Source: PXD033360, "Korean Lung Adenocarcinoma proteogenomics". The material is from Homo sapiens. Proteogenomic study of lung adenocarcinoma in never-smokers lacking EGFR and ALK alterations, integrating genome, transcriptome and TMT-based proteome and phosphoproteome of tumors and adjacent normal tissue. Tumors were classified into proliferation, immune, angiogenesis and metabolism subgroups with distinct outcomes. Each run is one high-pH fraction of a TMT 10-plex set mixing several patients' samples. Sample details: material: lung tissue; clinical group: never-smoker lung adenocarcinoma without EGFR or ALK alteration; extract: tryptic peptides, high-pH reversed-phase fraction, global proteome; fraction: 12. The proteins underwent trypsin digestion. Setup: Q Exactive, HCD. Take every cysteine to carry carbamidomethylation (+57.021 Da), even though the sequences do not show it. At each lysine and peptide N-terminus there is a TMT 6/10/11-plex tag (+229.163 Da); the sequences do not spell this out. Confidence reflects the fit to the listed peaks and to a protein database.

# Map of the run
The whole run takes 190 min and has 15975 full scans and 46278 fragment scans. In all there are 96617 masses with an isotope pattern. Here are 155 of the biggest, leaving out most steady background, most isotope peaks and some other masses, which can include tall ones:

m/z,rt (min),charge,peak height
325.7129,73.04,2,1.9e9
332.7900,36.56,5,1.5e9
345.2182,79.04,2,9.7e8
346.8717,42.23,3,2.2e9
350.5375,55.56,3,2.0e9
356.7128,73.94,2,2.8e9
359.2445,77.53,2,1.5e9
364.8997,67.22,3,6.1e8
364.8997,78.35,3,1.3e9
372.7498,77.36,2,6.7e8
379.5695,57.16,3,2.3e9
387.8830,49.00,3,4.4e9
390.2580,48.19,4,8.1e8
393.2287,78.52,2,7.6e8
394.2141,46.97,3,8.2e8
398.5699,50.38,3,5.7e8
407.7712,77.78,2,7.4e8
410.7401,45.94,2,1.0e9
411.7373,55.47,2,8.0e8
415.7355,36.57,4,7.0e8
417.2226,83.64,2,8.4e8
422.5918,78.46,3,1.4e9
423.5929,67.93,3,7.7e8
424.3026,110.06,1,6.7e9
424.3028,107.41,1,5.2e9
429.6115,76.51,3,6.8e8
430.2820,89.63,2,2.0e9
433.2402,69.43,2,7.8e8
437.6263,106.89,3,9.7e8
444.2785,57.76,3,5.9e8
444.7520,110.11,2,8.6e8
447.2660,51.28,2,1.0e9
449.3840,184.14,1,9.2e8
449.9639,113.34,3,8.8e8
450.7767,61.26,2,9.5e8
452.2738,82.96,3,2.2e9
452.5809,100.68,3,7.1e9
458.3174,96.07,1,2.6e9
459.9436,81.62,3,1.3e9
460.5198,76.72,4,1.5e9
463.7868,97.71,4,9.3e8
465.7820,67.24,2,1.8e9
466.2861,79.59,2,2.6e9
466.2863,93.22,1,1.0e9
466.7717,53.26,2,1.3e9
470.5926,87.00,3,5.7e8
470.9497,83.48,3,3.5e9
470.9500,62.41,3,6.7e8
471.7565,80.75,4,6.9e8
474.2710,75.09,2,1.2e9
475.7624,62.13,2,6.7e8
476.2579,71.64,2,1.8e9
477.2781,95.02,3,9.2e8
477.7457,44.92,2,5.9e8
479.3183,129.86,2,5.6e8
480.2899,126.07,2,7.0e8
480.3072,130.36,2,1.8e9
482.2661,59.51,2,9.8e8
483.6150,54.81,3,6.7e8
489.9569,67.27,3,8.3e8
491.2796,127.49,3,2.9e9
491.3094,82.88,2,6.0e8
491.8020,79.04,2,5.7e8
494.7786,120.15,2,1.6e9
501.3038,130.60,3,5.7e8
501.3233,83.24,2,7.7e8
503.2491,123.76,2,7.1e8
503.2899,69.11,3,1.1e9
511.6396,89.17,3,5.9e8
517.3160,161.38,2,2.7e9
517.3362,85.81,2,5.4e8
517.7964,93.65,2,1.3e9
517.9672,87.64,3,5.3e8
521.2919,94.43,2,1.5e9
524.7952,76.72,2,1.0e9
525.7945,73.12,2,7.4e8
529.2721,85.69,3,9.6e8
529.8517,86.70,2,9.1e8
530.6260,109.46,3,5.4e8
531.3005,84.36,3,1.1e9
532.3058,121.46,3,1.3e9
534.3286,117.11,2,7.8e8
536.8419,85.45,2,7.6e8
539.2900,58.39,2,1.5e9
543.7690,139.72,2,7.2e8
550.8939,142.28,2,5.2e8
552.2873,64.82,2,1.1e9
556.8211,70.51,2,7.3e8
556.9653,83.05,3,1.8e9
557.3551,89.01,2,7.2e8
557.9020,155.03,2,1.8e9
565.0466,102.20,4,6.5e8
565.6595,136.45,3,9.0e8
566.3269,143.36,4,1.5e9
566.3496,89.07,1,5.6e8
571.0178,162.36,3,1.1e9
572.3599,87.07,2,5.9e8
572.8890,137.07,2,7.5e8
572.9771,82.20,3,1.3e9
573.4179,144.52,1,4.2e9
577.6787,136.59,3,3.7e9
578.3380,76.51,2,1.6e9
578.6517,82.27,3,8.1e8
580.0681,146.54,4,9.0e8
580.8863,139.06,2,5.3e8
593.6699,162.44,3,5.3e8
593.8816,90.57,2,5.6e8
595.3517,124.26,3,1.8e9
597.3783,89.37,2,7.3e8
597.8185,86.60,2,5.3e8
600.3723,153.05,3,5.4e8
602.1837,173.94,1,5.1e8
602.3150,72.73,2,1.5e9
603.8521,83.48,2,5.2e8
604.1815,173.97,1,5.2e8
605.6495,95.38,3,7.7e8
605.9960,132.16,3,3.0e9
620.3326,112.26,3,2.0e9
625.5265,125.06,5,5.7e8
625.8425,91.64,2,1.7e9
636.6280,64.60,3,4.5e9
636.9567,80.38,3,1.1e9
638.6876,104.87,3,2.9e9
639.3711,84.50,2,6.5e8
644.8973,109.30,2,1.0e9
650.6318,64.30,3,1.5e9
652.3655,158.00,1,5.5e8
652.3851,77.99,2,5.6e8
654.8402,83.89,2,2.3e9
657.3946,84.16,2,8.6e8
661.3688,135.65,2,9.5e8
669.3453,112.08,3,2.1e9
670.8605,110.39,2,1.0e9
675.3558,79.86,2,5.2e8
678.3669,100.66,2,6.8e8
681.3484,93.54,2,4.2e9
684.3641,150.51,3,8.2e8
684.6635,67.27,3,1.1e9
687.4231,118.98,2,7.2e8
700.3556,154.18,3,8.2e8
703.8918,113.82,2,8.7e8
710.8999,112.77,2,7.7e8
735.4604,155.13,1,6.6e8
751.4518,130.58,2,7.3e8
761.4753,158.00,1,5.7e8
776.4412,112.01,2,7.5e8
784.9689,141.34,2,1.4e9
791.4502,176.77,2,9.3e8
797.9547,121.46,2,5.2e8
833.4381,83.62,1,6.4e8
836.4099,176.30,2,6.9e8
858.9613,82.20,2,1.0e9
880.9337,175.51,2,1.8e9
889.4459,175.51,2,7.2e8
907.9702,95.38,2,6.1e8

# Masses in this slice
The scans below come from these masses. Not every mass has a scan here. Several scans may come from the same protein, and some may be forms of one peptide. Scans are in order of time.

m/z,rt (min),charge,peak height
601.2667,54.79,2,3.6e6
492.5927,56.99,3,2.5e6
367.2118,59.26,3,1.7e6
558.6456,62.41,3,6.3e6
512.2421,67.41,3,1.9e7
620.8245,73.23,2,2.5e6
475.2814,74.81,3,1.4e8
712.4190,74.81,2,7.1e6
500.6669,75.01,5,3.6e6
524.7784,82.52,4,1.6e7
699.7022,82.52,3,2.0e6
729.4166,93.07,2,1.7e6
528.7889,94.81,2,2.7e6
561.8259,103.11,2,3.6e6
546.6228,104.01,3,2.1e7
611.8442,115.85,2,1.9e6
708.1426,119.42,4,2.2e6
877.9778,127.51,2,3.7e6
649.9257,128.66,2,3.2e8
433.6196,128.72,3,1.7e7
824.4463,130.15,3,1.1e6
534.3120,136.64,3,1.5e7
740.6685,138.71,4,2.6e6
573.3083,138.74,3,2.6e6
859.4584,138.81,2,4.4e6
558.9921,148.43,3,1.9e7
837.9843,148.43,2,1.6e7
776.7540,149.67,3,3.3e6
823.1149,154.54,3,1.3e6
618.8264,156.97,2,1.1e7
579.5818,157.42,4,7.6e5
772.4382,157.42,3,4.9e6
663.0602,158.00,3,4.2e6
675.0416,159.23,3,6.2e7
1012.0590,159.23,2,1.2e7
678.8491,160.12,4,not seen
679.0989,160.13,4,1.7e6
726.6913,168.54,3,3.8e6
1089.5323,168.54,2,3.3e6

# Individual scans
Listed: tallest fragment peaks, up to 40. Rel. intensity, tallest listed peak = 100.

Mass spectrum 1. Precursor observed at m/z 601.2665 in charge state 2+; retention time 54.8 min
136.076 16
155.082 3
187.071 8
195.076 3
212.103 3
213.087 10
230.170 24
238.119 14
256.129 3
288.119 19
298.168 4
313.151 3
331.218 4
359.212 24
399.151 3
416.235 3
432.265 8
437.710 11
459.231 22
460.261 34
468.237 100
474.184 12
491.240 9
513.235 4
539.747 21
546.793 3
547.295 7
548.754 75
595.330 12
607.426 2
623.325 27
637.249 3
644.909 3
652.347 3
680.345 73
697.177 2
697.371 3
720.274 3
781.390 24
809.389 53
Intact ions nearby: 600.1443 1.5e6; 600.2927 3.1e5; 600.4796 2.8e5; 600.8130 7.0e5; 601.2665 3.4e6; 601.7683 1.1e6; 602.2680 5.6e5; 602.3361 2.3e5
First choice: unassigned

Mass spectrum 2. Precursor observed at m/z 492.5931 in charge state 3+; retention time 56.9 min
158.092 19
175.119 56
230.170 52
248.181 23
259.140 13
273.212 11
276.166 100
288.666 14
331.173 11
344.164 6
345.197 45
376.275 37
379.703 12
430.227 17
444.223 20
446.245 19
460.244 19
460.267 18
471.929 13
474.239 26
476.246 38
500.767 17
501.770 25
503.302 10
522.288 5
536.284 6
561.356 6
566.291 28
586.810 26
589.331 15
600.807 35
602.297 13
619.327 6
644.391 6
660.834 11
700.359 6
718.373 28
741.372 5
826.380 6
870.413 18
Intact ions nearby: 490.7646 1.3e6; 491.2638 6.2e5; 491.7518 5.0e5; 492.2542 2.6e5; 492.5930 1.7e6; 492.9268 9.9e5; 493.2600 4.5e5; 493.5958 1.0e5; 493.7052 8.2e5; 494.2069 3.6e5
First choice: DEQREIAETR
Conf.: 99%
From: N(6)-adenosine-methyltransferase non-catalytic subunit METTL14 (METTL14, Q9HCE5)
Explained peaks:
- y1-17, 158.092
- y1, 175.119
- cleaved tag, 230.170
- y2-17, 259.140
- y2, 276.166
- b1, 345.197
- b4(2+), 379.703
- b5(2+), 444.223
- a2, 446.245
- b2, 474.239
- y4, 476.246
- b6(2+), 500.767
- y8(2+), 501.770
- b7(2+), 536.284
- y9(2+), 566.291
- y5, 589.331
- b8(2+), 600.807
- b3, 602.297
- y6-18, 700.359
- y6, 718.373
- b4-17, 741.372
- b5-17, 870.413

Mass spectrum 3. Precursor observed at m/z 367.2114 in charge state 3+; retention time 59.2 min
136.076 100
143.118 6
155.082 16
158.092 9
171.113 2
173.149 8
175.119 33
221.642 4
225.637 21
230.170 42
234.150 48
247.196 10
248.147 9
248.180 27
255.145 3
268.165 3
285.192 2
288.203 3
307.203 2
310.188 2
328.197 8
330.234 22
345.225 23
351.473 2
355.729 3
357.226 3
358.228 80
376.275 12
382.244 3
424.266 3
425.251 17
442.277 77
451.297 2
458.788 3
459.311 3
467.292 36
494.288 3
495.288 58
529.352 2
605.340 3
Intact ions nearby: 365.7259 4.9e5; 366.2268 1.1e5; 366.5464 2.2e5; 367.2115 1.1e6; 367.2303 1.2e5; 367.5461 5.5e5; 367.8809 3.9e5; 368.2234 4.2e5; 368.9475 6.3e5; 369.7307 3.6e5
First choice: QHYPGIR
Conf.: 99%
From: Eukaryotic translation elongation factor 1 epsilon-1 (EEF1E1, O43324)
Explained peaks:
- imm. Y, 136.076
- int(GI-28), 143.118
- int(PG), 155.082
- y1-17, 158.092
- int(GI), 171.113
- y1, 175.119
- y4(2+), 221.642
- cleaved tag, 230.170
- b2(2+), 248.147
- int(PGI), 268.165
- y2, 288.203
- y3-17, 328.197
- a1, 330.234
- y3, 345.225
- b1, 358.228
- y4-18, 424.266
- y4-17, 425.251
- y4, 442.277
- a2, 467.292
- b2, 495.288
- y5, 605.340

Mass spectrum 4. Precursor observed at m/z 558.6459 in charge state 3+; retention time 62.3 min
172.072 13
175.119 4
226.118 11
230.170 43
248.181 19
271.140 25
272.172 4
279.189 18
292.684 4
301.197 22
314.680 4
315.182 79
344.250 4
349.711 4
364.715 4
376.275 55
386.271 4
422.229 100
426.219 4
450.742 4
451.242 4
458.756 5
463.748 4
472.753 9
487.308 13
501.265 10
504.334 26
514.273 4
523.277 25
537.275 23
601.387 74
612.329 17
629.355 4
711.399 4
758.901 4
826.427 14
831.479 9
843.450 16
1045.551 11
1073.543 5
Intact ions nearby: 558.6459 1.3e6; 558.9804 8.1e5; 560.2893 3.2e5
First choice: RQDVDTEPQK
Conf.: 99%
From: Zinc finger CCCH domain-containing protein 13 (ZC3H13, Q5T200)
Explained peaks:
- int(PQ), 226.118
- cleaved tag, 230.170
- y3-17(2+), 292.684
- y3(2+), 301.197
- b3(2+), 315.182
- b4(2+), 364.715
- y1, 376.275
- b1, 386.271
- b5(2+), 422.229
- b6-18(2+), 463.748
- b6(2+), 472.753
- y2-17, 487.308
- y2, 504.334
- b7(2+), 537.275
- y3, 601.387
- b3-17, 612.329
- b3, 629.355
- b4-17, 711.399
- b5-17, 826.427
- y5, 831.479
- b5, 843.450
- a7, 1045.551
- b7, 1073.543

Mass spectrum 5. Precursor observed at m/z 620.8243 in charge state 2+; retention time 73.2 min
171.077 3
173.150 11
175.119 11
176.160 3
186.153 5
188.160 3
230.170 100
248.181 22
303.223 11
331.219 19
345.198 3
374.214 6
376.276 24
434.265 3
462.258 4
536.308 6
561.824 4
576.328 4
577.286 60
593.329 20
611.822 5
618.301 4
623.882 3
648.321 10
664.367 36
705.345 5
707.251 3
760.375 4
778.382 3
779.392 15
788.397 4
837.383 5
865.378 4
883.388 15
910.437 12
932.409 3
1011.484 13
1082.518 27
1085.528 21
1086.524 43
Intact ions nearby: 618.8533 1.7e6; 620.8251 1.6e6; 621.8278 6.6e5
First choice: TMDAGCK
Conf.: 99%
From: Dual specificity mitogen-activated protein kinase kinase 3 (MAP2K3, P46734)
Explained peaks:
- cleaved tag, 230.170
- a1, 303.223
- b1, 331.219
- y1, 376.276
- a2, 434.265
- b2, 462.258
- y2, 536.308
- b3, 577.286
- y3, 593.329
- precursor-18(2+), 611.822
- b4, 648.321
- y4, 664.367
- b5, 705.345
- y5, 779.392
- a6, 837.383
- b6, 865.378
- y6, 910.437

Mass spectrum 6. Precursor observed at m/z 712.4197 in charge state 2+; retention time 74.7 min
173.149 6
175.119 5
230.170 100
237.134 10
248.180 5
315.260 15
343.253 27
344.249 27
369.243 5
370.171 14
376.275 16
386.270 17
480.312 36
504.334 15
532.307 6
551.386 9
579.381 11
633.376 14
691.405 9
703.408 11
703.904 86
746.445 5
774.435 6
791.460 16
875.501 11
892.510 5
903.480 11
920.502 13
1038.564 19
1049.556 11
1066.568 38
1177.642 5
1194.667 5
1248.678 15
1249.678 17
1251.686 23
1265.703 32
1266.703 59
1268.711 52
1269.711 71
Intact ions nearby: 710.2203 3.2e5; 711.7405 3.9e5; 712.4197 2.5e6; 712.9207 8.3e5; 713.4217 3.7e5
First choice: RYLEEQK
Conf.: 99%
From: Thyroid hormone receptor-associated protein 3 (THRAP3, Q9Y2W1)
Explained peaks:
- cleaved tag, 230.170
- y1, 376.275
- b1, 386.270
- y2, 504.334
- b2-17, 532.307
- y3, 633.376
- precursor-18(2+), 703.408
- precursor-17(2+), 703.904
- b4-17, 774.435
- b4, 791.460
- y5, 875.501
- a5, 892.510
- b5-17, 903.480
- b5, 920.502
- y6, 1038.564

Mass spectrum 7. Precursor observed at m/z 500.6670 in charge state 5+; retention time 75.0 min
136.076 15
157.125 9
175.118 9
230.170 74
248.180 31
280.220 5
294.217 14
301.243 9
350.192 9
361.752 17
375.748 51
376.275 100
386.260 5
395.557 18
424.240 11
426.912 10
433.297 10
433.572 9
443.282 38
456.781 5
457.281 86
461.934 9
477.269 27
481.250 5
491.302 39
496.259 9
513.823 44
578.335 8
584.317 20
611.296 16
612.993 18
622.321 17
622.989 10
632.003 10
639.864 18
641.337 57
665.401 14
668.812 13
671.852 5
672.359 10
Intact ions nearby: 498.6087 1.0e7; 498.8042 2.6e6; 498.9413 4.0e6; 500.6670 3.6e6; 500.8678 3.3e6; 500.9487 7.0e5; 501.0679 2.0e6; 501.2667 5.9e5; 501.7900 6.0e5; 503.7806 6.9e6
First choice: KYYLHDDREGEGSDK
Conf.: 99%
From: Thyroid hormone receptor-associated protein 3 (THRAP3, Q9Y2W1)
Explained peaks:
- imm. Y, 136.076
- cleaved tag, 230.170
- b1(2+), 294.217
- b2(2+), 375.748
- y1, 376.275
- b6(3+), 426.912
- b3(2+), 457.281
- y2, 491.302
- b4(2+), 513.823
- y3, 578.335
- y9(2+), 611.296
- b11(3+), 622.321
- b6(2+), 639.864
- b12(3+), 641.337
- y10(2+), 668.812

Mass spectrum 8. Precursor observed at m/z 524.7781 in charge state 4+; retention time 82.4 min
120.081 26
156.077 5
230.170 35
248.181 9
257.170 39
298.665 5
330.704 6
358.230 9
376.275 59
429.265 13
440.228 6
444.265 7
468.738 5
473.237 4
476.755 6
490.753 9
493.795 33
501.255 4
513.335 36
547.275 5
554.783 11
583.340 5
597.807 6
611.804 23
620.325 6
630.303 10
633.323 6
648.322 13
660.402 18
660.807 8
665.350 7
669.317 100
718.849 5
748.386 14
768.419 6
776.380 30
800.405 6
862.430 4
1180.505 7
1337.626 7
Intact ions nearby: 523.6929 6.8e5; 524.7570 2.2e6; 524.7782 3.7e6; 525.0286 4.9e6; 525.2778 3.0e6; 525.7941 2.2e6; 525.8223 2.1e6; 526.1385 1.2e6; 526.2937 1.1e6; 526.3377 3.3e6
First choice: YRESNTAGNDVFHK
Conf.: 99%
From: Chloride intracellular channel protein 3 (CLIC3, O95833)
Explained peaks:
- imm. F, 120.081
- cleaved tag, 230.170
- y2(2+), 257.170
- y3(2+), 330.704
- y1, 376.275
- b5(2+), 440.228
- b6(2+), 490.753
- y2, 513.335
- b8(2+), 554.783
- b9(2+), 611.804
- y3, 660.402
- b10-17(2+), 660.807
- b10(2+), 669.317
- b11(2+), 718.849
- b4-17, 748.386
- b5-17, 862.430
- b10, 1337.626

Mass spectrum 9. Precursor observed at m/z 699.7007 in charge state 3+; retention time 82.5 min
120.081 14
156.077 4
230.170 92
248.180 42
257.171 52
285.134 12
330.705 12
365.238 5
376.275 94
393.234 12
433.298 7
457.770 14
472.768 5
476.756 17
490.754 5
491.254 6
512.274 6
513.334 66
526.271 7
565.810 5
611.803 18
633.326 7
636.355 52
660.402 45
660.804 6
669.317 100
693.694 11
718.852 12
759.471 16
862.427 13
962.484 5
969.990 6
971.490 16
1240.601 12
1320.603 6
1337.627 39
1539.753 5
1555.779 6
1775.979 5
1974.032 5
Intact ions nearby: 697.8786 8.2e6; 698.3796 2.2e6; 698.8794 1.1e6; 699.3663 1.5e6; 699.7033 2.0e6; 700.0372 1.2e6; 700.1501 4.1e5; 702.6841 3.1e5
First choice: YRESNTAGNDVFHK picked at isotope +1
Conf.: 99%
From: Chloride intracellular channel protein 3 (CLIC3, O95833)
Explained peaks:
- imm. F, 120.081
- cleaved tag, 230.170
- y2(2+), 257.171
- int(FH), 285.134
- y3(2+), 330.705
- a1, 365.238
- y1, 376.275
- b1, 393.234
- b6(2+), 490.754
- b6(2+) iso1, 491.254
- y2, 513.334
- b7(2+), 526.271
- b9(2+), 611.803
- y3, 660.402
- b10-17(2+), 660.804
- b10(2+), 669.317
- precursor-17(3+), 693.694
- b11(2+), 718.852
- y4, 759.471
- b5-17, 862.427
- b6-18, 962.484
- b10-17, 1320.603
- b10, 1337.627

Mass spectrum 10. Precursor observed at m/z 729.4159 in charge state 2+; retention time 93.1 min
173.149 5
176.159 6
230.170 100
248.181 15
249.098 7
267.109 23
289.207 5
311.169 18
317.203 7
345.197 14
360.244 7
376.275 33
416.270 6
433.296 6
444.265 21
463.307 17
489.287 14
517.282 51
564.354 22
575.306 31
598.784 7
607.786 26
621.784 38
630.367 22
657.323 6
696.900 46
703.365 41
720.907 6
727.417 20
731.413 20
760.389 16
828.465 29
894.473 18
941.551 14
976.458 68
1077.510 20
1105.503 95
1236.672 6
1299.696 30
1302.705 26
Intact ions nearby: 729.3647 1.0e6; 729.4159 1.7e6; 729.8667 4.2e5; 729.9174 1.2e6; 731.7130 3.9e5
First choice: SAEITYTSK
Conf.: 99%
From: Cytosolic acyl coenzyme A thioester hydrolase (ACOT7, O00154) (or a close relative)
Explained peaks:
- cleaved tag, 230.170
- a1, 289.207
- b1, 317.203
- a2, 360.244
- y1, 376.275
- y2, 463.307
- a3, 489.287
- b3, 517.282
- y3, 564.354
- b4, 630.367
- precursor-17(2+), 720.907
- y4, 727.417
- b5, 731.413
- y5, 828.465
- b6, 894.473
- y6, 941.551

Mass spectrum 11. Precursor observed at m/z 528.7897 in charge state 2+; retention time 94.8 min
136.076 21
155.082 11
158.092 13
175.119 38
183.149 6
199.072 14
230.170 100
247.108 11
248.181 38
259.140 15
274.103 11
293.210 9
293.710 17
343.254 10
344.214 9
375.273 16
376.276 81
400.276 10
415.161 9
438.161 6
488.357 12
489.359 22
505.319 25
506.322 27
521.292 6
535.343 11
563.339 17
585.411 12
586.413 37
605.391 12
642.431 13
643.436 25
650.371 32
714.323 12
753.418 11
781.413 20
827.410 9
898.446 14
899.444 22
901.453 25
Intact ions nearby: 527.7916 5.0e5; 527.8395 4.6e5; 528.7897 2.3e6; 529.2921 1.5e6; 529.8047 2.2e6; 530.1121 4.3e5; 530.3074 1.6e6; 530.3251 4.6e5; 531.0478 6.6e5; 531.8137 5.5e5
First choice: LGYSMTR
Conf.: 98%
From: Tumor protein p63-regulated gene 1-like protein (TPRG1L, Q5T0D9)
Explained peaks:
- imm. Y, 136.076
- y1-17, 158.092
- y1, 175.119
- cleaved tag, 230.170
- y2-17, 259.140
- b1, 343.254
- b2, 400.276
- a3, 535.343
- b3, 563.339
- b4, 650.371
- y6, 714.323
- a5, 753.418
- b5, 781.413

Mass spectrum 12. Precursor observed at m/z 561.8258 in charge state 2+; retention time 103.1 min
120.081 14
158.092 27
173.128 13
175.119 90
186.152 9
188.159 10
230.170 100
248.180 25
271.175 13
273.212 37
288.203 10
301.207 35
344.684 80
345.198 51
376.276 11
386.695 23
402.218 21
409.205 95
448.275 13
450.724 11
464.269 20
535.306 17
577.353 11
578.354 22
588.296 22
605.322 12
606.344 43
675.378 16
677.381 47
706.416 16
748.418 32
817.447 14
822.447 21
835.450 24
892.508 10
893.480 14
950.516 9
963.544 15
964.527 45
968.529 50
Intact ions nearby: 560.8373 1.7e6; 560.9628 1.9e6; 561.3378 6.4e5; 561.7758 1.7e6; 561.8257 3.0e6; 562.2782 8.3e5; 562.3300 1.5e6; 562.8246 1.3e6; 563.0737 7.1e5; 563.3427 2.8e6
First choice: AFSAAASLR
Conf.: 99%
From: Adenylyltransferase and sulfurtransferase MOCS3 (MOCS3, O95396)
Explained peaks:
- imm. F, 120.081
- y1-17, 158.092
- y1, 175.119
- cleaved tag, 230.170
- y2-17, 271.175
- a1, 273.212
- y2, 288.203
- b1, 301.207
- b2, 448.275
- b3, 535.306
- b4, 606.344
- y7, 675.378
- b5, 677.381
- b6, 748.418
- b7-18, 817.447
- y8, 822.447
- b7, 835.450

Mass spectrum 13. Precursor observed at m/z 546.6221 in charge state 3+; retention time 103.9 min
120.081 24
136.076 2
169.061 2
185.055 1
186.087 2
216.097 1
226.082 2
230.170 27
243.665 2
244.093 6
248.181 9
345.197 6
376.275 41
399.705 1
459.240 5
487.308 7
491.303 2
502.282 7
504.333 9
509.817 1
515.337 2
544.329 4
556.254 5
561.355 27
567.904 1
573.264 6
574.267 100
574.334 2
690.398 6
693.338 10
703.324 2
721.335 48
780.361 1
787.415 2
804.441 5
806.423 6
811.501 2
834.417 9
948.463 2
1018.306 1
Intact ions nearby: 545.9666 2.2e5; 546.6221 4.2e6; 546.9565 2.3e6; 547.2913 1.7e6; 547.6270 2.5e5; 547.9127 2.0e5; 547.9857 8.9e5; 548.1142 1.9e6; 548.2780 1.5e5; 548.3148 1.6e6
First choice: DNDFINEGQK
Conf.: 50%
Alternative assignments: DNDFLNEGQK 50%
The sequence fits with Ile and with Leu.
From: Phosphatidylinositol 5-phosphate 4-kinase type-2 alpha (PIP4K2A, P48426) (or a close relative)
Explained peaks, taking the likeliest candidate:
- imm. F, 120.081
- int(GQ), 186.087
- int(NE-28), 216.097
- int(NE-18), 226.082
- cleaved tag, 230.170
- int(NE), 244.093
- b1, 345.197
- y1, 376.275
- b2, 459.240
- y2-17, 487.308
- y2, 504.333
- y3-17, 544.329
- b3-18, 556.254
- y3, 561.355
- b3, 574.267
- y4, 690.398
- a4, 693.338
- b4-18, 703.324
- b4, 721.335
- y5-17, 787.415
- y5, 804.441
- a5, 806.423
- b5, 834.417
- b6, 948.463

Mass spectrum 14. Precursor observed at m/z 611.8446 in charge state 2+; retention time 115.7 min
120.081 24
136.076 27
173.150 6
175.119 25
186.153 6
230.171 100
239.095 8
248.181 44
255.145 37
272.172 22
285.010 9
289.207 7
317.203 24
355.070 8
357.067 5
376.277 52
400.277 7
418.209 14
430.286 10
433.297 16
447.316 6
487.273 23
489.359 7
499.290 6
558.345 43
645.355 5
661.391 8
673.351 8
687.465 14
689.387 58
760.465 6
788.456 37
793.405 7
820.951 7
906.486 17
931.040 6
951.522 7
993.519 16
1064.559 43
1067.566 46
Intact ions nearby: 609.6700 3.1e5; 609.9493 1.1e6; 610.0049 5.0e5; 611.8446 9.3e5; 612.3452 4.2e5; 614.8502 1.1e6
First choice: SLQMVYPR
Conf.: 99%
From: Nck-associated protein 1 (NCKAP1, Q9Y2A7)
Explained peaks:
- imm. Y, 136.076
- y1, 175.119
- cleaved tag, 230.171
- y2-17, 255.145
- y2, 272.172
- a1, 289.207
- b1, 317.203
- y3-17, 418.209
- b2, 430.286
- b3, 558.345
- a4, 661.391
- b4, 689.387
- a5, 760.465
- b5, 788.456
- y6, 793.405
- y7, 906.486
- b6, 951.522

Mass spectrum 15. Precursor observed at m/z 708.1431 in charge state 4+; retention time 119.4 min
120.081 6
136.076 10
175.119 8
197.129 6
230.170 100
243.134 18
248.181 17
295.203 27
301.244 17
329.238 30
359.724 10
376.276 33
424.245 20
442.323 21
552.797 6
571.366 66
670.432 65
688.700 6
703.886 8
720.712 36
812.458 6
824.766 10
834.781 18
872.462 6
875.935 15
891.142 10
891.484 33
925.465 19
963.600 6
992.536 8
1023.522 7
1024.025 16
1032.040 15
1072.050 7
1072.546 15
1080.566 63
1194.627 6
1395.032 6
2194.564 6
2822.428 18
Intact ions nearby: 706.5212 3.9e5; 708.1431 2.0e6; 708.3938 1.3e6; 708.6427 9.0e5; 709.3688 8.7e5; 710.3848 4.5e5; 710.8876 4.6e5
First choice: VLEVPPVVYSRQEQEEEGRK
Conf.: 99%
From: Cytosolic acyl coenzyme A thioester hydrolase (ACOT7, O00154)
Explained peaks:
- imm. Y, 136.076
- int(VP), 197.129
- cleaved tag, 230.170
- int(LE), 243.134
- y3(2+), 295.203
- a1, 301.244
- b1, 329.238
- y4(2+), 359.724
- y1, 376.276
- y5(2+), 424.245
- b2, 442.323
- y7(2+), 552.797
- b3, 571.366
- b4, 670.432
- precursor-17(4+), 703.886
- y16(3+), 720.712
- y12-17(2+), 875.935
- y13-17(2+), 925.465
- b7, 963.600
- y15-17(2+), 1023.522
- y15(2+), 1032.040
- y16-17(2+), 1072.050
- y16-17(2+) iso1, 1072.546
- y16(2+), 1080.566
- y18(2+), 1194.627

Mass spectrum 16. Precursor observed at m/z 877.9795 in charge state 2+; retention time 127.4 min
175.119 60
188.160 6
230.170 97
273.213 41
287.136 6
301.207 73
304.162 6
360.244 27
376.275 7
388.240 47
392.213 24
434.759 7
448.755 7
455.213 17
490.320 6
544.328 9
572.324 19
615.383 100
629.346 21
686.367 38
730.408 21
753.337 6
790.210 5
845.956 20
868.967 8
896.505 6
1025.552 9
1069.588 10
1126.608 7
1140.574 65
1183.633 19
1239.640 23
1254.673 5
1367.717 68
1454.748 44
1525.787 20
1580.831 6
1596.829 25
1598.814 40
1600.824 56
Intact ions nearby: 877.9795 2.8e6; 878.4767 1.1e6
First choice: ASP(+15.99)AGGPLEDVVIER
Conf.: 90%
From: Peptidyl-prolyl cis-trans isomerase FKBP10 (FKBP10, Q96AY3)
Explained peaks:
- y1, 175.119
- cleaved tag, 230.170
- a1, 273.213
- y2-17, 287.136
- b1, 301.207
- y2, 304.162
- a2, 360.244
- b2, 388.240
- int(PLED), 455.213
- a4, 544.328
- b4, 572.324
- y5, 615.383
- b5, 629.346
- b6, 686.367
- y6, 730.408
- precursor-18(2+), 868.967
- b8, 896.505
- b9, 1025.552
- y9, 1069.588
- y10, 1126.608
- b10, 1140.574
- y11, 1183.633
- b11, 1239.640
- y12, 1254.673
- y13, 1367.717
- y14, 1454.748
- b14, 1580.831

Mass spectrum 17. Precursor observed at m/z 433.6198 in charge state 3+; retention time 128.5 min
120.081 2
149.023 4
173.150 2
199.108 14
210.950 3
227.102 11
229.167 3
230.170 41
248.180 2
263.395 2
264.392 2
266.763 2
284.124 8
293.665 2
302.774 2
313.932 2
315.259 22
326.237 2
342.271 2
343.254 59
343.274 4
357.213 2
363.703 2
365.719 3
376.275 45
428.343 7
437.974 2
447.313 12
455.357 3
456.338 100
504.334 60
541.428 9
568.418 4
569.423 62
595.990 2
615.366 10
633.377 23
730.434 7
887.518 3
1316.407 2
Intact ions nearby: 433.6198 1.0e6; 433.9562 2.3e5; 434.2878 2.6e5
First choice: IILPEGAK
Conf.: 99%
From: Dolichyl-diphosphooligosaccharide--protein glycosyltransferase subunit 1 (RPN1, P04843)
Explained peaks:
- int(PE-28), 199.108
- int(PE), 227.102
- cleaved tag, 230.170
- int(PEG), 284.124
- a1, 315.259
- b1, 343.254
- y5(2+), 365.719
- y1, 376.275
- a2, 428.343
- y2, 447.313
- b2, 456.338
- y3, 504.334
- a3, 541.428
- b3, 569.423
- y4-18, 615.366
- y4, 633.377
- y5, 730.434

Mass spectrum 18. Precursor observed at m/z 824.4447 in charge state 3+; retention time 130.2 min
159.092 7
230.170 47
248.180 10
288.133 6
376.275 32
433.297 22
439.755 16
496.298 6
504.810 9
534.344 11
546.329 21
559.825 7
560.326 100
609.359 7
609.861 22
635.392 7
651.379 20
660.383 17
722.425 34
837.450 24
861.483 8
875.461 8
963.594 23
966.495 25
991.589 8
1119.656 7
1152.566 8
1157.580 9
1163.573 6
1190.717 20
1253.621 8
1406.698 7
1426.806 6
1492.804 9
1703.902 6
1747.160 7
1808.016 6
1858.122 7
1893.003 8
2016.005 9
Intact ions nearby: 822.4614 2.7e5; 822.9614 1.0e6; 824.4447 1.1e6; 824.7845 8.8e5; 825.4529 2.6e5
First choice: RLPD(-18.01)GQLQVTWEDSTTGK
Conf.: 80%
Alternative assignments: something unlisted 20%
From: Thioredoxin reductase 2, mitochondrial (TXNRD2, Q9NNW7), if the peptide is right
Explained peaks:
- imm. W, 159.092
- cleaved tag, 230.170
- int(TW), 288.133
- y1, 376.275
- y2, 433.297
- b6(2+), 439.755
- b7(2+), 496.298
- y3, 534.344
- b8(2+), 560.326
- b9(2+), 609.861
- y4, 635.392
- b10-18(2+), 651.379
- b10(2+), 660.383
- y5, 722.425
- y6, 837.450
- b6-17, 861.483
- b13(2+), 875.461
- a7, 963.594
- y7, 966.495
- b7, 991.589
- b8, 1119.656
- y8, 1152.566
- y9, 1253.621

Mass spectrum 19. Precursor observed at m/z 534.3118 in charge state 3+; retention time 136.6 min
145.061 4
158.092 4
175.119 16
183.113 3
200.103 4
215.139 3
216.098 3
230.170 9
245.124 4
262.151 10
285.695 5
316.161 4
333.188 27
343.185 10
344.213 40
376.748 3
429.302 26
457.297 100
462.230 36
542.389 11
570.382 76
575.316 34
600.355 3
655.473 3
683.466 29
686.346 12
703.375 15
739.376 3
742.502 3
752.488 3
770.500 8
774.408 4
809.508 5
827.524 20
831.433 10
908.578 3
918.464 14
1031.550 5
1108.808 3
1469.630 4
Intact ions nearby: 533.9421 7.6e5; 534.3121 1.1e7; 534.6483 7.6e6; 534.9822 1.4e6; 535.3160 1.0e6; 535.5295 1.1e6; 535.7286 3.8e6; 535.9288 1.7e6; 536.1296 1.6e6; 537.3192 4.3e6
First choice: NLLLSGAQLEASR
Conf.: 99%
From: Sideroflexin-3 (SFXN3, Q9BWM7)
Explained peaks:
- int(SG), 145.061
- y1-17, 158.092
- y1, 175.119
- int(AQ), 200.103
- int(SGA), 216.098
- cleaved tag, 230.170
- y2-17, 245.124
- y2, 262.151
- y3-17, 316.161
- y3, 333.188
- y6-18(2+), 343.185
- b1, 344.213
- a2, 429.302
- b2, 457.297
- y4, 462.230
- a3, 542.389
- b3, 570.382
- y5, 575.316
- a4, 655.473
- b4, 683.466
- y6-17, 686.346
- y6, 703.375
- a5, 742.502
- b5-18, 752.488
- b5, 770.500
- y7, 774.408
- b6-18, 809.508
- b6, 827.524
- y8, 831.433
- y9, 918.464
- y10, 1031.550

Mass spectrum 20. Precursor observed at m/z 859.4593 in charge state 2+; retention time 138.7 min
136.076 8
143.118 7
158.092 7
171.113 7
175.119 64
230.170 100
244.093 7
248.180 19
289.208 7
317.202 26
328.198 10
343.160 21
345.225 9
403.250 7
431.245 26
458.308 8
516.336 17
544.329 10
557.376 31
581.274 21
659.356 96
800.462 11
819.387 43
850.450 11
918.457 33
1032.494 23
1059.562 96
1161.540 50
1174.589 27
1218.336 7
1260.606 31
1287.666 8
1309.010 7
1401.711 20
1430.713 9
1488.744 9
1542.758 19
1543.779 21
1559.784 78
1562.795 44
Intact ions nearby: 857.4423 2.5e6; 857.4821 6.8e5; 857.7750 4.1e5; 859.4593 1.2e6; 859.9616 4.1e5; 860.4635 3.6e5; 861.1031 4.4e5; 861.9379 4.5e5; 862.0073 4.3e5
First choice: SNLDCVNEVIGIR
Conf.: 99%
From: Serine/threonine-protein phosphatase 2A 65 kDa regulatory subunit A alpha isoform (PPP2R1A, P30153) (or a close relative)
Explained peaks:
- int(IG-28), 143.118
- y1-17, 158.092
- int(IG), 171.113
- y1, 175.119
- cleaved tag, 230.170
- int(NE), 244.093
- a1, 289.208
- b1, 317.202
- y3-17, 328.198
- int(NLD), 343.160
- y3, 345.225
- a2, 403.250
- b2, 431.245
- y4, 458.308
- a3, 516.336
- b3, 544.329
- y5, 557.376
- b4, 659.356
- y7, 800.462
- b5, 819.387
- precursor-18(2+), 850.450
- b6, 918.457
- b7, 1032.494
- y9, 1059.562
- b8, 1161.540
- y10, 1174.589
- b9, 1260.606
- y11, 1287.666
- y12, 1401.711
- b11, 1430.713

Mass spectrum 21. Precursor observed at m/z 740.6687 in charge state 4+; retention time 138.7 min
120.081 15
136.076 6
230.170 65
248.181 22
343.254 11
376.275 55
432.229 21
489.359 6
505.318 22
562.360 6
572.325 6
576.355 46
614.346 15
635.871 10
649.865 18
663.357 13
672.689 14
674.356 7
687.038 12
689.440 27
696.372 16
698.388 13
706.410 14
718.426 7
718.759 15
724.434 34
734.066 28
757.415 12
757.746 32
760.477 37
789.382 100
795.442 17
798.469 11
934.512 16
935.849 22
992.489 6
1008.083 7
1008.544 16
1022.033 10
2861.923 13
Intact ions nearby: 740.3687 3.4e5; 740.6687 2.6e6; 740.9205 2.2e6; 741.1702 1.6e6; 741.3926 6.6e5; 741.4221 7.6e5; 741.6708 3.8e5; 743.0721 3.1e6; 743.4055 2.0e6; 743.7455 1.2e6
First choice: SDLEDQRVVKEEEAIALAEK
Conf.: 99%
From: Ras-related protein Rab-27A (RAB27A, P51159)
Explained peaks:
- cleaved tag, 230.170
- y1, 376.275
- b2, 432.229
- y2, 505.318
- y3, 576.355
- b13(3+), 672.689
- b4, 674.356
- y4, 689.440
- b14(3+), 696.372
- y15(3+), 724.434
- b15(3+), 734.066
- b16(3+), 757.746
- y5, 760.477
- b5, 789.382
- b17(3+), 795.442
- b13(2+), 1008.544

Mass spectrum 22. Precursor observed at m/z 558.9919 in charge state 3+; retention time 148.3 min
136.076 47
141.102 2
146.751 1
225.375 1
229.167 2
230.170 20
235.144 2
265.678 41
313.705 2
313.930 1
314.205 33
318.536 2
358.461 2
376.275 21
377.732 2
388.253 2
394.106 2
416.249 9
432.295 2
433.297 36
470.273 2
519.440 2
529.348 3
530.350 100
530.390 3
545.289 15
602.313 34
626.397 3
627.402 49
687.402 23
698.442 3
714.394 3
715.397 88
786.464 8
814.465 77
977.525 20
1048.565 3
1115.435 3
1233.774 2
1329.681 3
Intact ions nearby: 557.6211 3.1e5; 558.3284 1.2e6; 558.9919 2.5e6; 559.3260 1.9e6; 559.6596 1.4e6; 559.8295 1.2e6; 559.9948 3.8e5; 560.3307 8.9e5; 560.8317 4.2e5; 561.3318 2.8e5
First choice: WEGLVYAPPGK
Conf.: 99%
From: Thyroid hormone receptor-associated protein 3 (THRAP3, Q9Y2W1)
Explained peaks:
- imm. Y, 136.076
- cleaved tag, 230.170
- y3(2+), 265.678
- y4(2+), 314.205
- y1, 376.275
- a1, 388.253
- b1, 416.249
- y2, 433.297
- y3, 530.350
- b2, 545.289
- b3, 602.313
- y4, 627.402
- a4, 687.402
- y5, 698.442
- b4, 715.397
- b5, 814.465
- b6, 977.525
- b7, 1048.565

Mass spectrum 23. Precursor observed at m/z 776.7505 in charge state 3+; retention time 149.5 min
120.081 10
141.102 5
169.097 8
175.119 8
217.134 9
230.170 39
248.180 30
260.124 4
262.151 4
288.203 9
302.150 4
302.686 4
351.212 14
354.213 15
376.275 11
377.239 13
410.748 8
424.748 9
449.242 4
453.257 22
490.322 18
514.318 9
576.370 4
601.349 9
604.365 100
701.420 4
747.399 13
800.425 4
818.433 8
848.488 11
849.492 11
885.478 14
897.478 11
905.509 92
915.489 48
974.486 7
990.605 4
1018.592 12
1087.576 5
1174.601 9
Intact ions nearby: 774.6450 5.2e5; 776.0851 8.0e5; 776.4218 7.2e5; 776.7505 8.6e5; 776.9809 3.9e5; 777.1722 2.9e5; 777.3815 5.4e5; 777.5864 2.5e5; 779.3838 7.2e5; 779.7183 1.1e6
First choice: FINPFGLASATPATSTSM(+15.99)IR picked at isotope +1
Conf.: 80%
Alternative assignments: FINPFGLASATP(+15.99)ATSTSMIR picked at isotope +1 10%
Positional isomers that this scan does not fully resolve.
From: Dihydropyrimidine dehydrogenase [NADP(+)] (DPYD, Q12882)
Explained peaks, taking the likeliest candidate:
- imm. F, 120.081
- int(PA-28), 141.102
- int(PA), 169.097
- y1, 175.119
- cleaved tag, 230.170
- int(SAT), 260.124
- y2, 288.203
- int(PFG), 302.150
- b1, 377.239
- b2, 490.322
- a3, 576.370
- b3, 604.365
- b4, 701.420
- y7-64, 747.399
- y8-64, 818.433
- b5, 848.488
- b5 iso1, 849.492
- b6, 905.509
- y9-64, 915.489
- b7, 1018.592
- y11-64, 1087.576
- y12-64, 1174.601

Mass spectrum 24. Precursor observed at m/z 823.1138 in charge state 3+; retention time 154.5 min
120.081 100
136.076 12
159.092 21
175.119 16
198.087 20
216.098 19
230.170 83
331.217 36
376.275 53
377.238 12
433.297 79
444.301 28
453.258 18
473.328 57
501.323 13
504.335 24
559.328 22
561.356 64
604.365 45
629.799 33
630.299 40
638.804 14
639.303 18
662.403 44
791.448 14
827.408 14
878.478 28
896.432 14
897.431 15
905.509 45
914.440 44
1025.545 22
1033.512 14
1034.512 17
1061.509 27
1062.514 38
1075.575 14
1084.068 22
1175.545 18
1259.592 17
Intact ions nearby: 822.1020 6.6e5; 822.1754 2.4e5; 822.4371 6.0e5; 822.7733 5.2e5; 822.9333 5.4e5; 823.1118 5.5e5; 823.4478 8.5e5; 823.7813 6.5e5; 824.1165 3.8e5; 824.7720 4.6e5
First choice: FINPFGLASATPATSTSMIRR
Conf.: 90%
From: Dihydropyrimidine dehydrogenase [NADP(+)] (DPYD, Q12882)
Explained peaks:
- imm. F, 120.081
- y1, 175.119
- cleaved tag, 230.170
- y2, 331.217
- b1, 377.238
- y3, 444.301
- b3, 604.365
- b6, 905.509

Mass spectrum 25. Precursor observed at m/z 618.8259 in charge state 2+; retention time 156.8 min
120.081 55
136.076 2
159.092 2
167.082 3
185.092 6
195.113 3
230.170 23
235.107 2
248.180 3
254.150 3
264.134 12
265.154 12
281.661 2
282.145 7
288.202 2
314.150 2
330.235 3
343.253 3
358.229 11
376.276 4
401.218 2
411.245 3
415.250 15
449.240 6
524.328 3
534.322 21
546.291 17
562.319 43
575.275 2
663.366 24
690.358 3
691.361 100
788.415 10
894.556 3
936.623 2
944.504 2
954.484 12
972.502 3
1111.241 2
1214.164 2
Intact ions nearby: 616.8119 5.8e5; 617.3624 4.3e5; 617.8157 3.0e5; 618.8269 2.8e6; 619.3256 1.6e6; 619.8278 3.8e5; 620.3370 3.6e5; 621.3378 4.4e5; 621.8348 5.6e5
First choice: QGFEPPSFV
Conf.: 99%
From: Gelsolin (GSN, P06396)
Explained peaks:
- imm. F, 120.081
- int(PS-18), 167.082
- int(PS), 185.092
- int(PP), 195.113
- cleaved tag, 230.170
- int(SF), 235.107
- int(PPS-18), 264.134
- y2, 265.154
- int(PPS), 282.145
- a1, 330.235
- b1, 358.229
- b2, 415.250
- y4, 449.240
- a3, 534.322
- y5, 546.291
- b3, 562.319
- a4, 663.366
- b4, 691.361
- b5, 788.415
- a7, 944.504
- b7-18, 954.484
- b7, 972.502

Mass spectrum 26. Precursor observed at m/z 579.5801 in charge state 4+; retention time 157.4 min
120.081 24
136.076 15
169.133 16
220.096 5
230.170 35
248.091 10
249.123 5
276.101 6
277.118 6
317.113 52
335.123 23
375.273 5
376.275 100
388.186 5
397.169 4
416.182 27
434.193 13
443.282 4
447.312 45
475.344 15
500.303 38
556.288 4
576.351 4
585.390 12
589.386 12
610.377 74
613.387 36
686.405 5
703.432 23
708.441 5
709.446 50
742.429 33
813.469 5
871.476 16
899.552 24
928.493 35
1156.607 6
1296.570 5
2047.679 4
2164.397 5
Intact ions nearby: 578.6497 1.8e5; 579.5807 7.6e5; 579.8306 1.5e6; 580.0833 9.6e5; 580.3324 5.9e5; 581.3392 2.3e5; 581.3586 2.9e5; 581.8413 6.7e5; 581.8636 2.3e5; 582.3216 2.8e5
First choice: VNGLEEGVEFLPVNNVK
Conf.: 99%
From: Suppressor of tumorigenicity 14 protein (ST14, Q9Y5Y6)
Explained peaks:
- imm. F, 120.081
- cleaved tag, 230.170
- int(EF-28), 249.123
- int(EF), 277.118
- y1, 376.275
- b2, 443.282
- y2, 475.344
- b3, 500.303
- a4, 585.390
- y3, 589.386
- b4, 613.387
- y4-17, 686.405
- y4, 703.432
- b5, 742.429
- b6, 871.476
- y6, 899.552
- b7, 928.493
- b9, 1156.607

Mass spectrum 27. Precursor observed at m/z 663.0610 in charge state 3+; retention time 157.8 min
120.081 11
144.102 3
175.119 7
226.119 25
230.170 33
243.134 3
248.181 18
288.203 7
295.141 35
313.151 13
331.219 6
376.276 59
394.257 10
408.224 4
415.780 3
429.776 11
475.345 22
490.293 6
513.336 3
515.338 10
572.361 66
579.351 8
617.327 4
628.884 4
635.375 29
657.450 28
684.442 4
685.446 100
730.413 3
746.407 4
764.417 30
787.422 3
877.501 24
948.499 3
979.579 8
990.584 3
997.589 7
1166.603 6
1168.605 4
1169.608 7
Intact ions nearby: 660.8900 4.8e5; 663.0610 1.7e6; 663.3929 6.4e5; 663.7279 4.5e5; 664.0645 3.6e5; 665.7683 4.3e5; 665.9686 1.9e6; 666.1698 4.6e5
First choice: TIAGIPQSIIECVK
Conf.: 99%
From: Poly(rC)-binding protein 2 (PCBP2, Q15366)
Explained peaks:
- int(PQ), 226.119
- cleaved tag, 230.170
- int(IE), 243.134
- int(PQS-18), 295.141
- int(PQS), 313.151
- b1, 331.219
- y1, 376.276
- y2, 475.345
- b3, 515.338
- b4, 572.361
- y3, 635.375
- a5, 657.450
- b5, 685.446
- y4-18, 746.407
- y4, 764.417
- y5, 877.501
- b8-18, 979.579
- y6, 990.584
- b8, 997.589

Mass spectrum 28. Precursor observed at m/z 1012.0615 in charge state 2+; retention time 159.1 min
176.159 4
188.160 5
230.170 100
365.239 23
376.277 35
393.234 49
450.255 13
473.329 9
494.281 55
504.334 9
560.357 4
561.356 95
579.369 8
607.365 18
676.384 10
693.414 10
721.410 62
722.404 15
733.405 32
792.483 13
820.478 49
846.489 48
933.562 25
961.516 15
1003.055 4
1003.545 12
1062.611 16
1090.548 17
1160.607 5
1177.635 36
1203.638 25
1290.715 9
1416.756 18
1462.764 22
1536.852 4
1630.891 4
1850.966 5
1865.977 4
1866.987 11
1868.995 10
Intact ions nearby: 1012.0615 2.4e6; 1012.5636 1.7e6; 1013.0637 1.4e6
First choice: YTLNVLEDLGDGQK
Conf.: 99%
From: Plastin-3 (PLS3, P13797)
Explained peaks:
- cleaved tag, 230.170
- a1, 365.239
- y1, 376.277
- b1, 393.234
- b2, 494.281
- y2, 504.334
- y3, 561.356
- a3, 579.369
- b3, 607.365
- y4, 676.384
- a4, 693.414
- b4, 721.410
- y5, 733.405
- a5, 792.483
- b5, 820.478
- y6, 846.489
- b6, 933.562
- y7, 961.516
- precursor-18(2+), 1003.055
- precursor-17(2+), 1003.545
- b7, 1062.611
- b8-17, 1160.607
- b8, 1177.635
- y9, 1203.638
- b9, 1290.715
- y11, 1416.756
- b11, 1462.764
- y13, 1630.891

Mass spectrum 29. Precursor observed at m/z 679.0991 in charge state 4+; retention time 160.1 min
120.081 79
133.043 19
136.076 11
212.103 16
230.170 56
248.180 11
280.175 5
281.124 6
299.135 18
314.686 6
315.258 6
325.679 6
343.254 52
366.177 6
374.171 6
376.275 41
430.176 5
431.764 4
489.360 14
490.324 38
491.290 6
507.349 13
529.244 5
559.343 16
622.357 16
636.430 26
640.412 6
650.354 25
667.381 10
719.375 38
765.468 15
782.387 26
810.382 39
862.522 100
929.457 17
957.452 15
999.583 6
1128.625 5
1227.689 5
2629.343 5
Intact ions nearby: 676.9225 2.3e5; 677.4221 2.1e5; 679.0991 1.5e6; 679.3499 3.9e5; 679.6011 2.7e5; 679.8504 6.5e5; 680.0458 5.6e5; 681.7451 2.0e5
First choice: LFCCFPNSMVVEHPEFLK picked at isotope +1
Conf.: 95%
From: a variant or close relative of Gelsolin (GSN, P06396)
Explained peaks:
- imm. F, 120.081
- imm. C(cam), 133.043
- int(PN), 212.103
- cleaved tag, 230.170
- int(PNS-18), 281.124
- int(PNS), 299.135
- a1, 315.258
- b1, 343.254
- int(VEH), 366.177
- int(PEF), 374.171
- y1, 376.275
- int(PNSM), 430.176
- y5(2+), 431.764
- y2, 489.360
- b2, 490.324
- y6-18(2+), 491.290
- int(PNSMV), 529.244
- a3, 622.357
- y3, 636.430
- b3, 650.354
- y4, 765.468
- a4, 782.387
- b4, 810.382
- y5, 862.522
- a5, 929.457
- b5, 957.452
- y6, 999.583
- y7, 1128.625
- y8, 1227.689

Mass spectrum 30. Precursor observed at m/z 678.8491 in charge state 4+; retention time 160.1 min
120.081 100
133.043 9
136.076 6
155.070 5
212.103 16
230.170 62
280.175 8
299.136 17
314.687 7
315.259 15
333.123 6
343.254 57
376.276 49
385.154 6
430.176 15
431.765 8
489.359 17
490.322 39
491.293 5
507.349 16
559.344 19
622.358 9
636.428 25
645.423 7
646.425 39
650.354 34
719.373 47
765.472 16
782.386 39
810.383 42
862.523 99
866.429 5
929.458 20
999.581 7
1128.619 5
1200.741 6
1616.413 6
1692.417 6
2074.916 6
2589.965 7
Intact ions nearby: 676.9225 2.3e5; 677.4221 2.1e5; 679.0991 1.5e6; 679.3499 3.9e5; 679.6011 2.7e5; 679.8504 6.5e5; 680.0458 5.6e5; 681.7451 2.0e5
First choice: LFCCFPNSMVVEHPEFLK
Conf.: 99%
From: a variant or close relative of Gelsolin (GSN, P06396)
Explained peaks:
- imm. F, 120.081
- imm. C(cam), 133.043
- int(PN), 212.103
- cleaved tag, 230.170
- int(PNS), 299.136
- a1, 315.259
- int(NSM), 333.123
- b1, 343.254
- y1, 376.276
- int(PNSM), 430.176
- y5(2+), 431.765
- y2, 489.359
- b2, 490.322
- y6-18(2+), 491.293
- a3, 622.358
- y3, 636.428
- b3, 650.354
- y4, 765.472
- a4, 782.386
- b4, 810.383
- y5, 862.523
- y6, 999.581
- y7, 1128.619

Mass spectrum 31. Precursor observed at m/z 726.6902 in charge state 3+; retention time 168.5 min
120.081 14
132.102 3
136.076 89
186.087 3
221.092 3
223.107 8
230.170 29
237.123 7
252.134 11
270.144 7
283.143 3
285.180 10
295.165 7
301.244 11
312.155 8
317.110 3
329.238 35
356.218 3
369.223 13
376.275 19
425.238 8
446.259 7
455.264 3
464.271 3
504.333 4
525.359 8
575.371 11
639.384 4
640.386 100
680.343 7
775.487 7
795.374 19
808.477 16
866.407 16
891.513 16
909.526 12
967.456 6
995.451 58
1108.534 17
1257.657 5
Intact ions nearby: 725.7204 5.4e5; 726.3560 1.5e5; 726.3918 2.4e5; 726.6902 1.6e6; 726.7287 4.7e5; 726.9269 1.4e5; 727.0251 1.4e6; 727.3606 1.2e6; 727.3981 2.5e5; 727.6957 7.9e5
First choice: VPVDPATYGQFYGGDSYI
Conf.: 90%
From: Gelsolin (GSN, P06396)
Explained peaks:
- imm. F, 120.081
- y1, 132.102
- imm. Y, 136.076
- int(GQ), 186.087
- int(YG), 221.092
- cleaved tag, 230.170
- int(PAT-18), 252.134
- int(PAT), 270.144
- y2, 295.165
- a1, 301.244
- int(PVD), 312.155
- int(GGDS), 317.110
- b1, 329.238
- b3, 525.359
- b4, 640.386
- b6, 808.477
- b7-18, 891.513
- b7, 909.526
- b10, 1257.657

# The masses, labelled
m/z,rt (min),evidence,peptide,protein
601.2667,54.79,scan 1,unassigned,-
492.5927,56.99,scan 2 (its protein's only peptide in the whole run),DEQREIAETR,METTL14 (rests on one peptide)
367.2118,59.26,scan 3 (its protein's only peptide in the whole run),QHYPGIR,EEF1E1 (rests on one peptide)
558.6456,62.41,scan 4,RQDVDTEPQK,ZC3H13
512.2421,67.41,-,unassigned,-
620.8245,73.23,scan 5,TMDAGCK,MAP2K3
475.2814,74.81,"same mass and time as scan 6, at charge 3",RYLEEQK,THRAP3
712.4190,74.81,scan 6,RYLEEQK,THRAP3
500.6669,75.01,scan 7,KYYLHDDREGEGSDK,THRAP3
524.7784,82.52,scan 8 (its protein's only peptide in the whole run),YRESNTAGNDVFHK,CLIC3 (rests on one peptide)
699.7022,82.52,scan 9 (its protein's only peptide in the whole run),YRESNTAGNDVFHK picked at isotope +1,CLIC3 (rests on one peptide)
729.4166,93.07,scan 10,SAEITYTSK,ACOT7 (or a close relative)
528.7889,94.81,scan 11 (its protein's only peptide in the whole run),LGYSMTR,TPRG1L (rests on one peptide)
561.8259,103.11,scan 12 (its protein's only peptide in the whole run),AFSAAASLR,MOCS3 (rests on one peptide)
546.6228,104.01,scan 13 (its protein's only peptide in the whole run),DNDFINEGQK (I or L uncertain),PIP4K2A (or a close relative) (rests on one peptide)
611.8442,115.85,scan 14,SLQMVYPR,NCKAP1
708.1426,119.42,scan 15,VLEVPPVVYSRQEQEEEGRK,ACOT7
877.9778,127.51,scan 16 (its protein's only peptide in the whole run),ASP(+15.99)AGGPLEDVVIER,FKBP10 (rests on one peptide)
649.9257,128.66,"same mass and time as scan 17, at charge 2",IILPEGAK,RPN1
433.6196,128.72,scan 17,IILPEGAK,RPN1
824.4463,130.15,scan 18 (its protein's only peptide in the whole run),RLPD(-18.01)GQLQVTWEDSTTGK (uncertain),"TXNRD2, if the peptide is right (rests on one peptide)"
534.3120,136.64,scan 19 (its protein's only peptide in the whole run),NLLLSGAQLEASR,SFXN3 (rests on one peptide)
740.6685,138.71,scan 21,SDLEDQRVVKEEEAIALAEK,RAB27A
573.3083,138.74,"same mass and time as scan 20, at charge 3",SNLDCVNEVIGIR,PPP2R1A (or a close relative)
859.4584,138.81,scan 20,SNLDCVNEVIGIR,PPP2R1A (or a close relative)
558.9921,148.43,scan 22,WEGLVYAPPGK,THRAP3
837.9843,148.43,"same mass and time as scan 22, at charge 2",WEGLVYAPPGK,THRAP3
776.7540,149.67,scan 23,FINPFGLASATPATSTSM(+15.99)IR picked at isotope +1 (site uncertain),DPYD
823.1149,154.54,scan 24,FINPFGLASATPATSTSMIRR,DPYD
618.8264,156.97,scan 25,QGFEPPSFV,GSN
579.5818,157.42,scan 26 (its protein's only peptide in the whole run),VNGLEEGVEFLPVNNVK,ST14 (rests on one peptide)
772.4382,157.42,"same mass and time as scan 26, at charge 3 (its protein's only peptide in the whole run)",VNGLEEGVEFLPVNNVK,ST14 (rests on one peptide)
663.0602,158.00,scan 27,TIAGIPQSIIECVK,PCBP2
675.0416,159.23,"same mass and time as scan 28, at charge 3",YTLNVLEDLGDGQK,PLS3
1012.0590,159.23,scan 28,YTLNVLEDLGDGQK,PLS3
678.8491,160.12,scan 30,LFCCFPNSMVVEHPEFLK,a variant or close relative of GSN
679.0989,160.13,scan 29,LFCCFPNSMVVEHPEFLK picked at isotope +1,a variant or close relative of GSN
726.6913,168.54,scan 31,VPVDPATYGQFYGGDSYI,GSN
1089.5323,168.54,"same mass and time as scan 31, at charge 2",VPVDPATYGQFYGGDSYI,GSN

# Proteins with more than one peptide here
- Scans 6, 7 and 22: 3 peptides of Thyroid hormone receptor-associated protein 3 (THRAP3, Q9Y2W1). These scans cover residues 347-353, 471-481 and 879-893 of its 955 residues.
- Scans 10 and 15: 2 peptides of Cytosolic acyl coenzyme A thioester hydrolase (ACOT7, O00154). These scans cover residues 125-133 and 173-192 of its 380 residues. 1 of the peptides could also come from a close relative.
- Scans 23 and 24: 2 peptides of Dihydropyrimidine dehydrogenase [NADP(+)] (DPYD, Q12882). These scans cover residues 542-562 of its 1025 residues.
- Scans 25, 29, 30 and 31: 3 peptides of Gelsolin (GSN, P06396) or of its close relatives.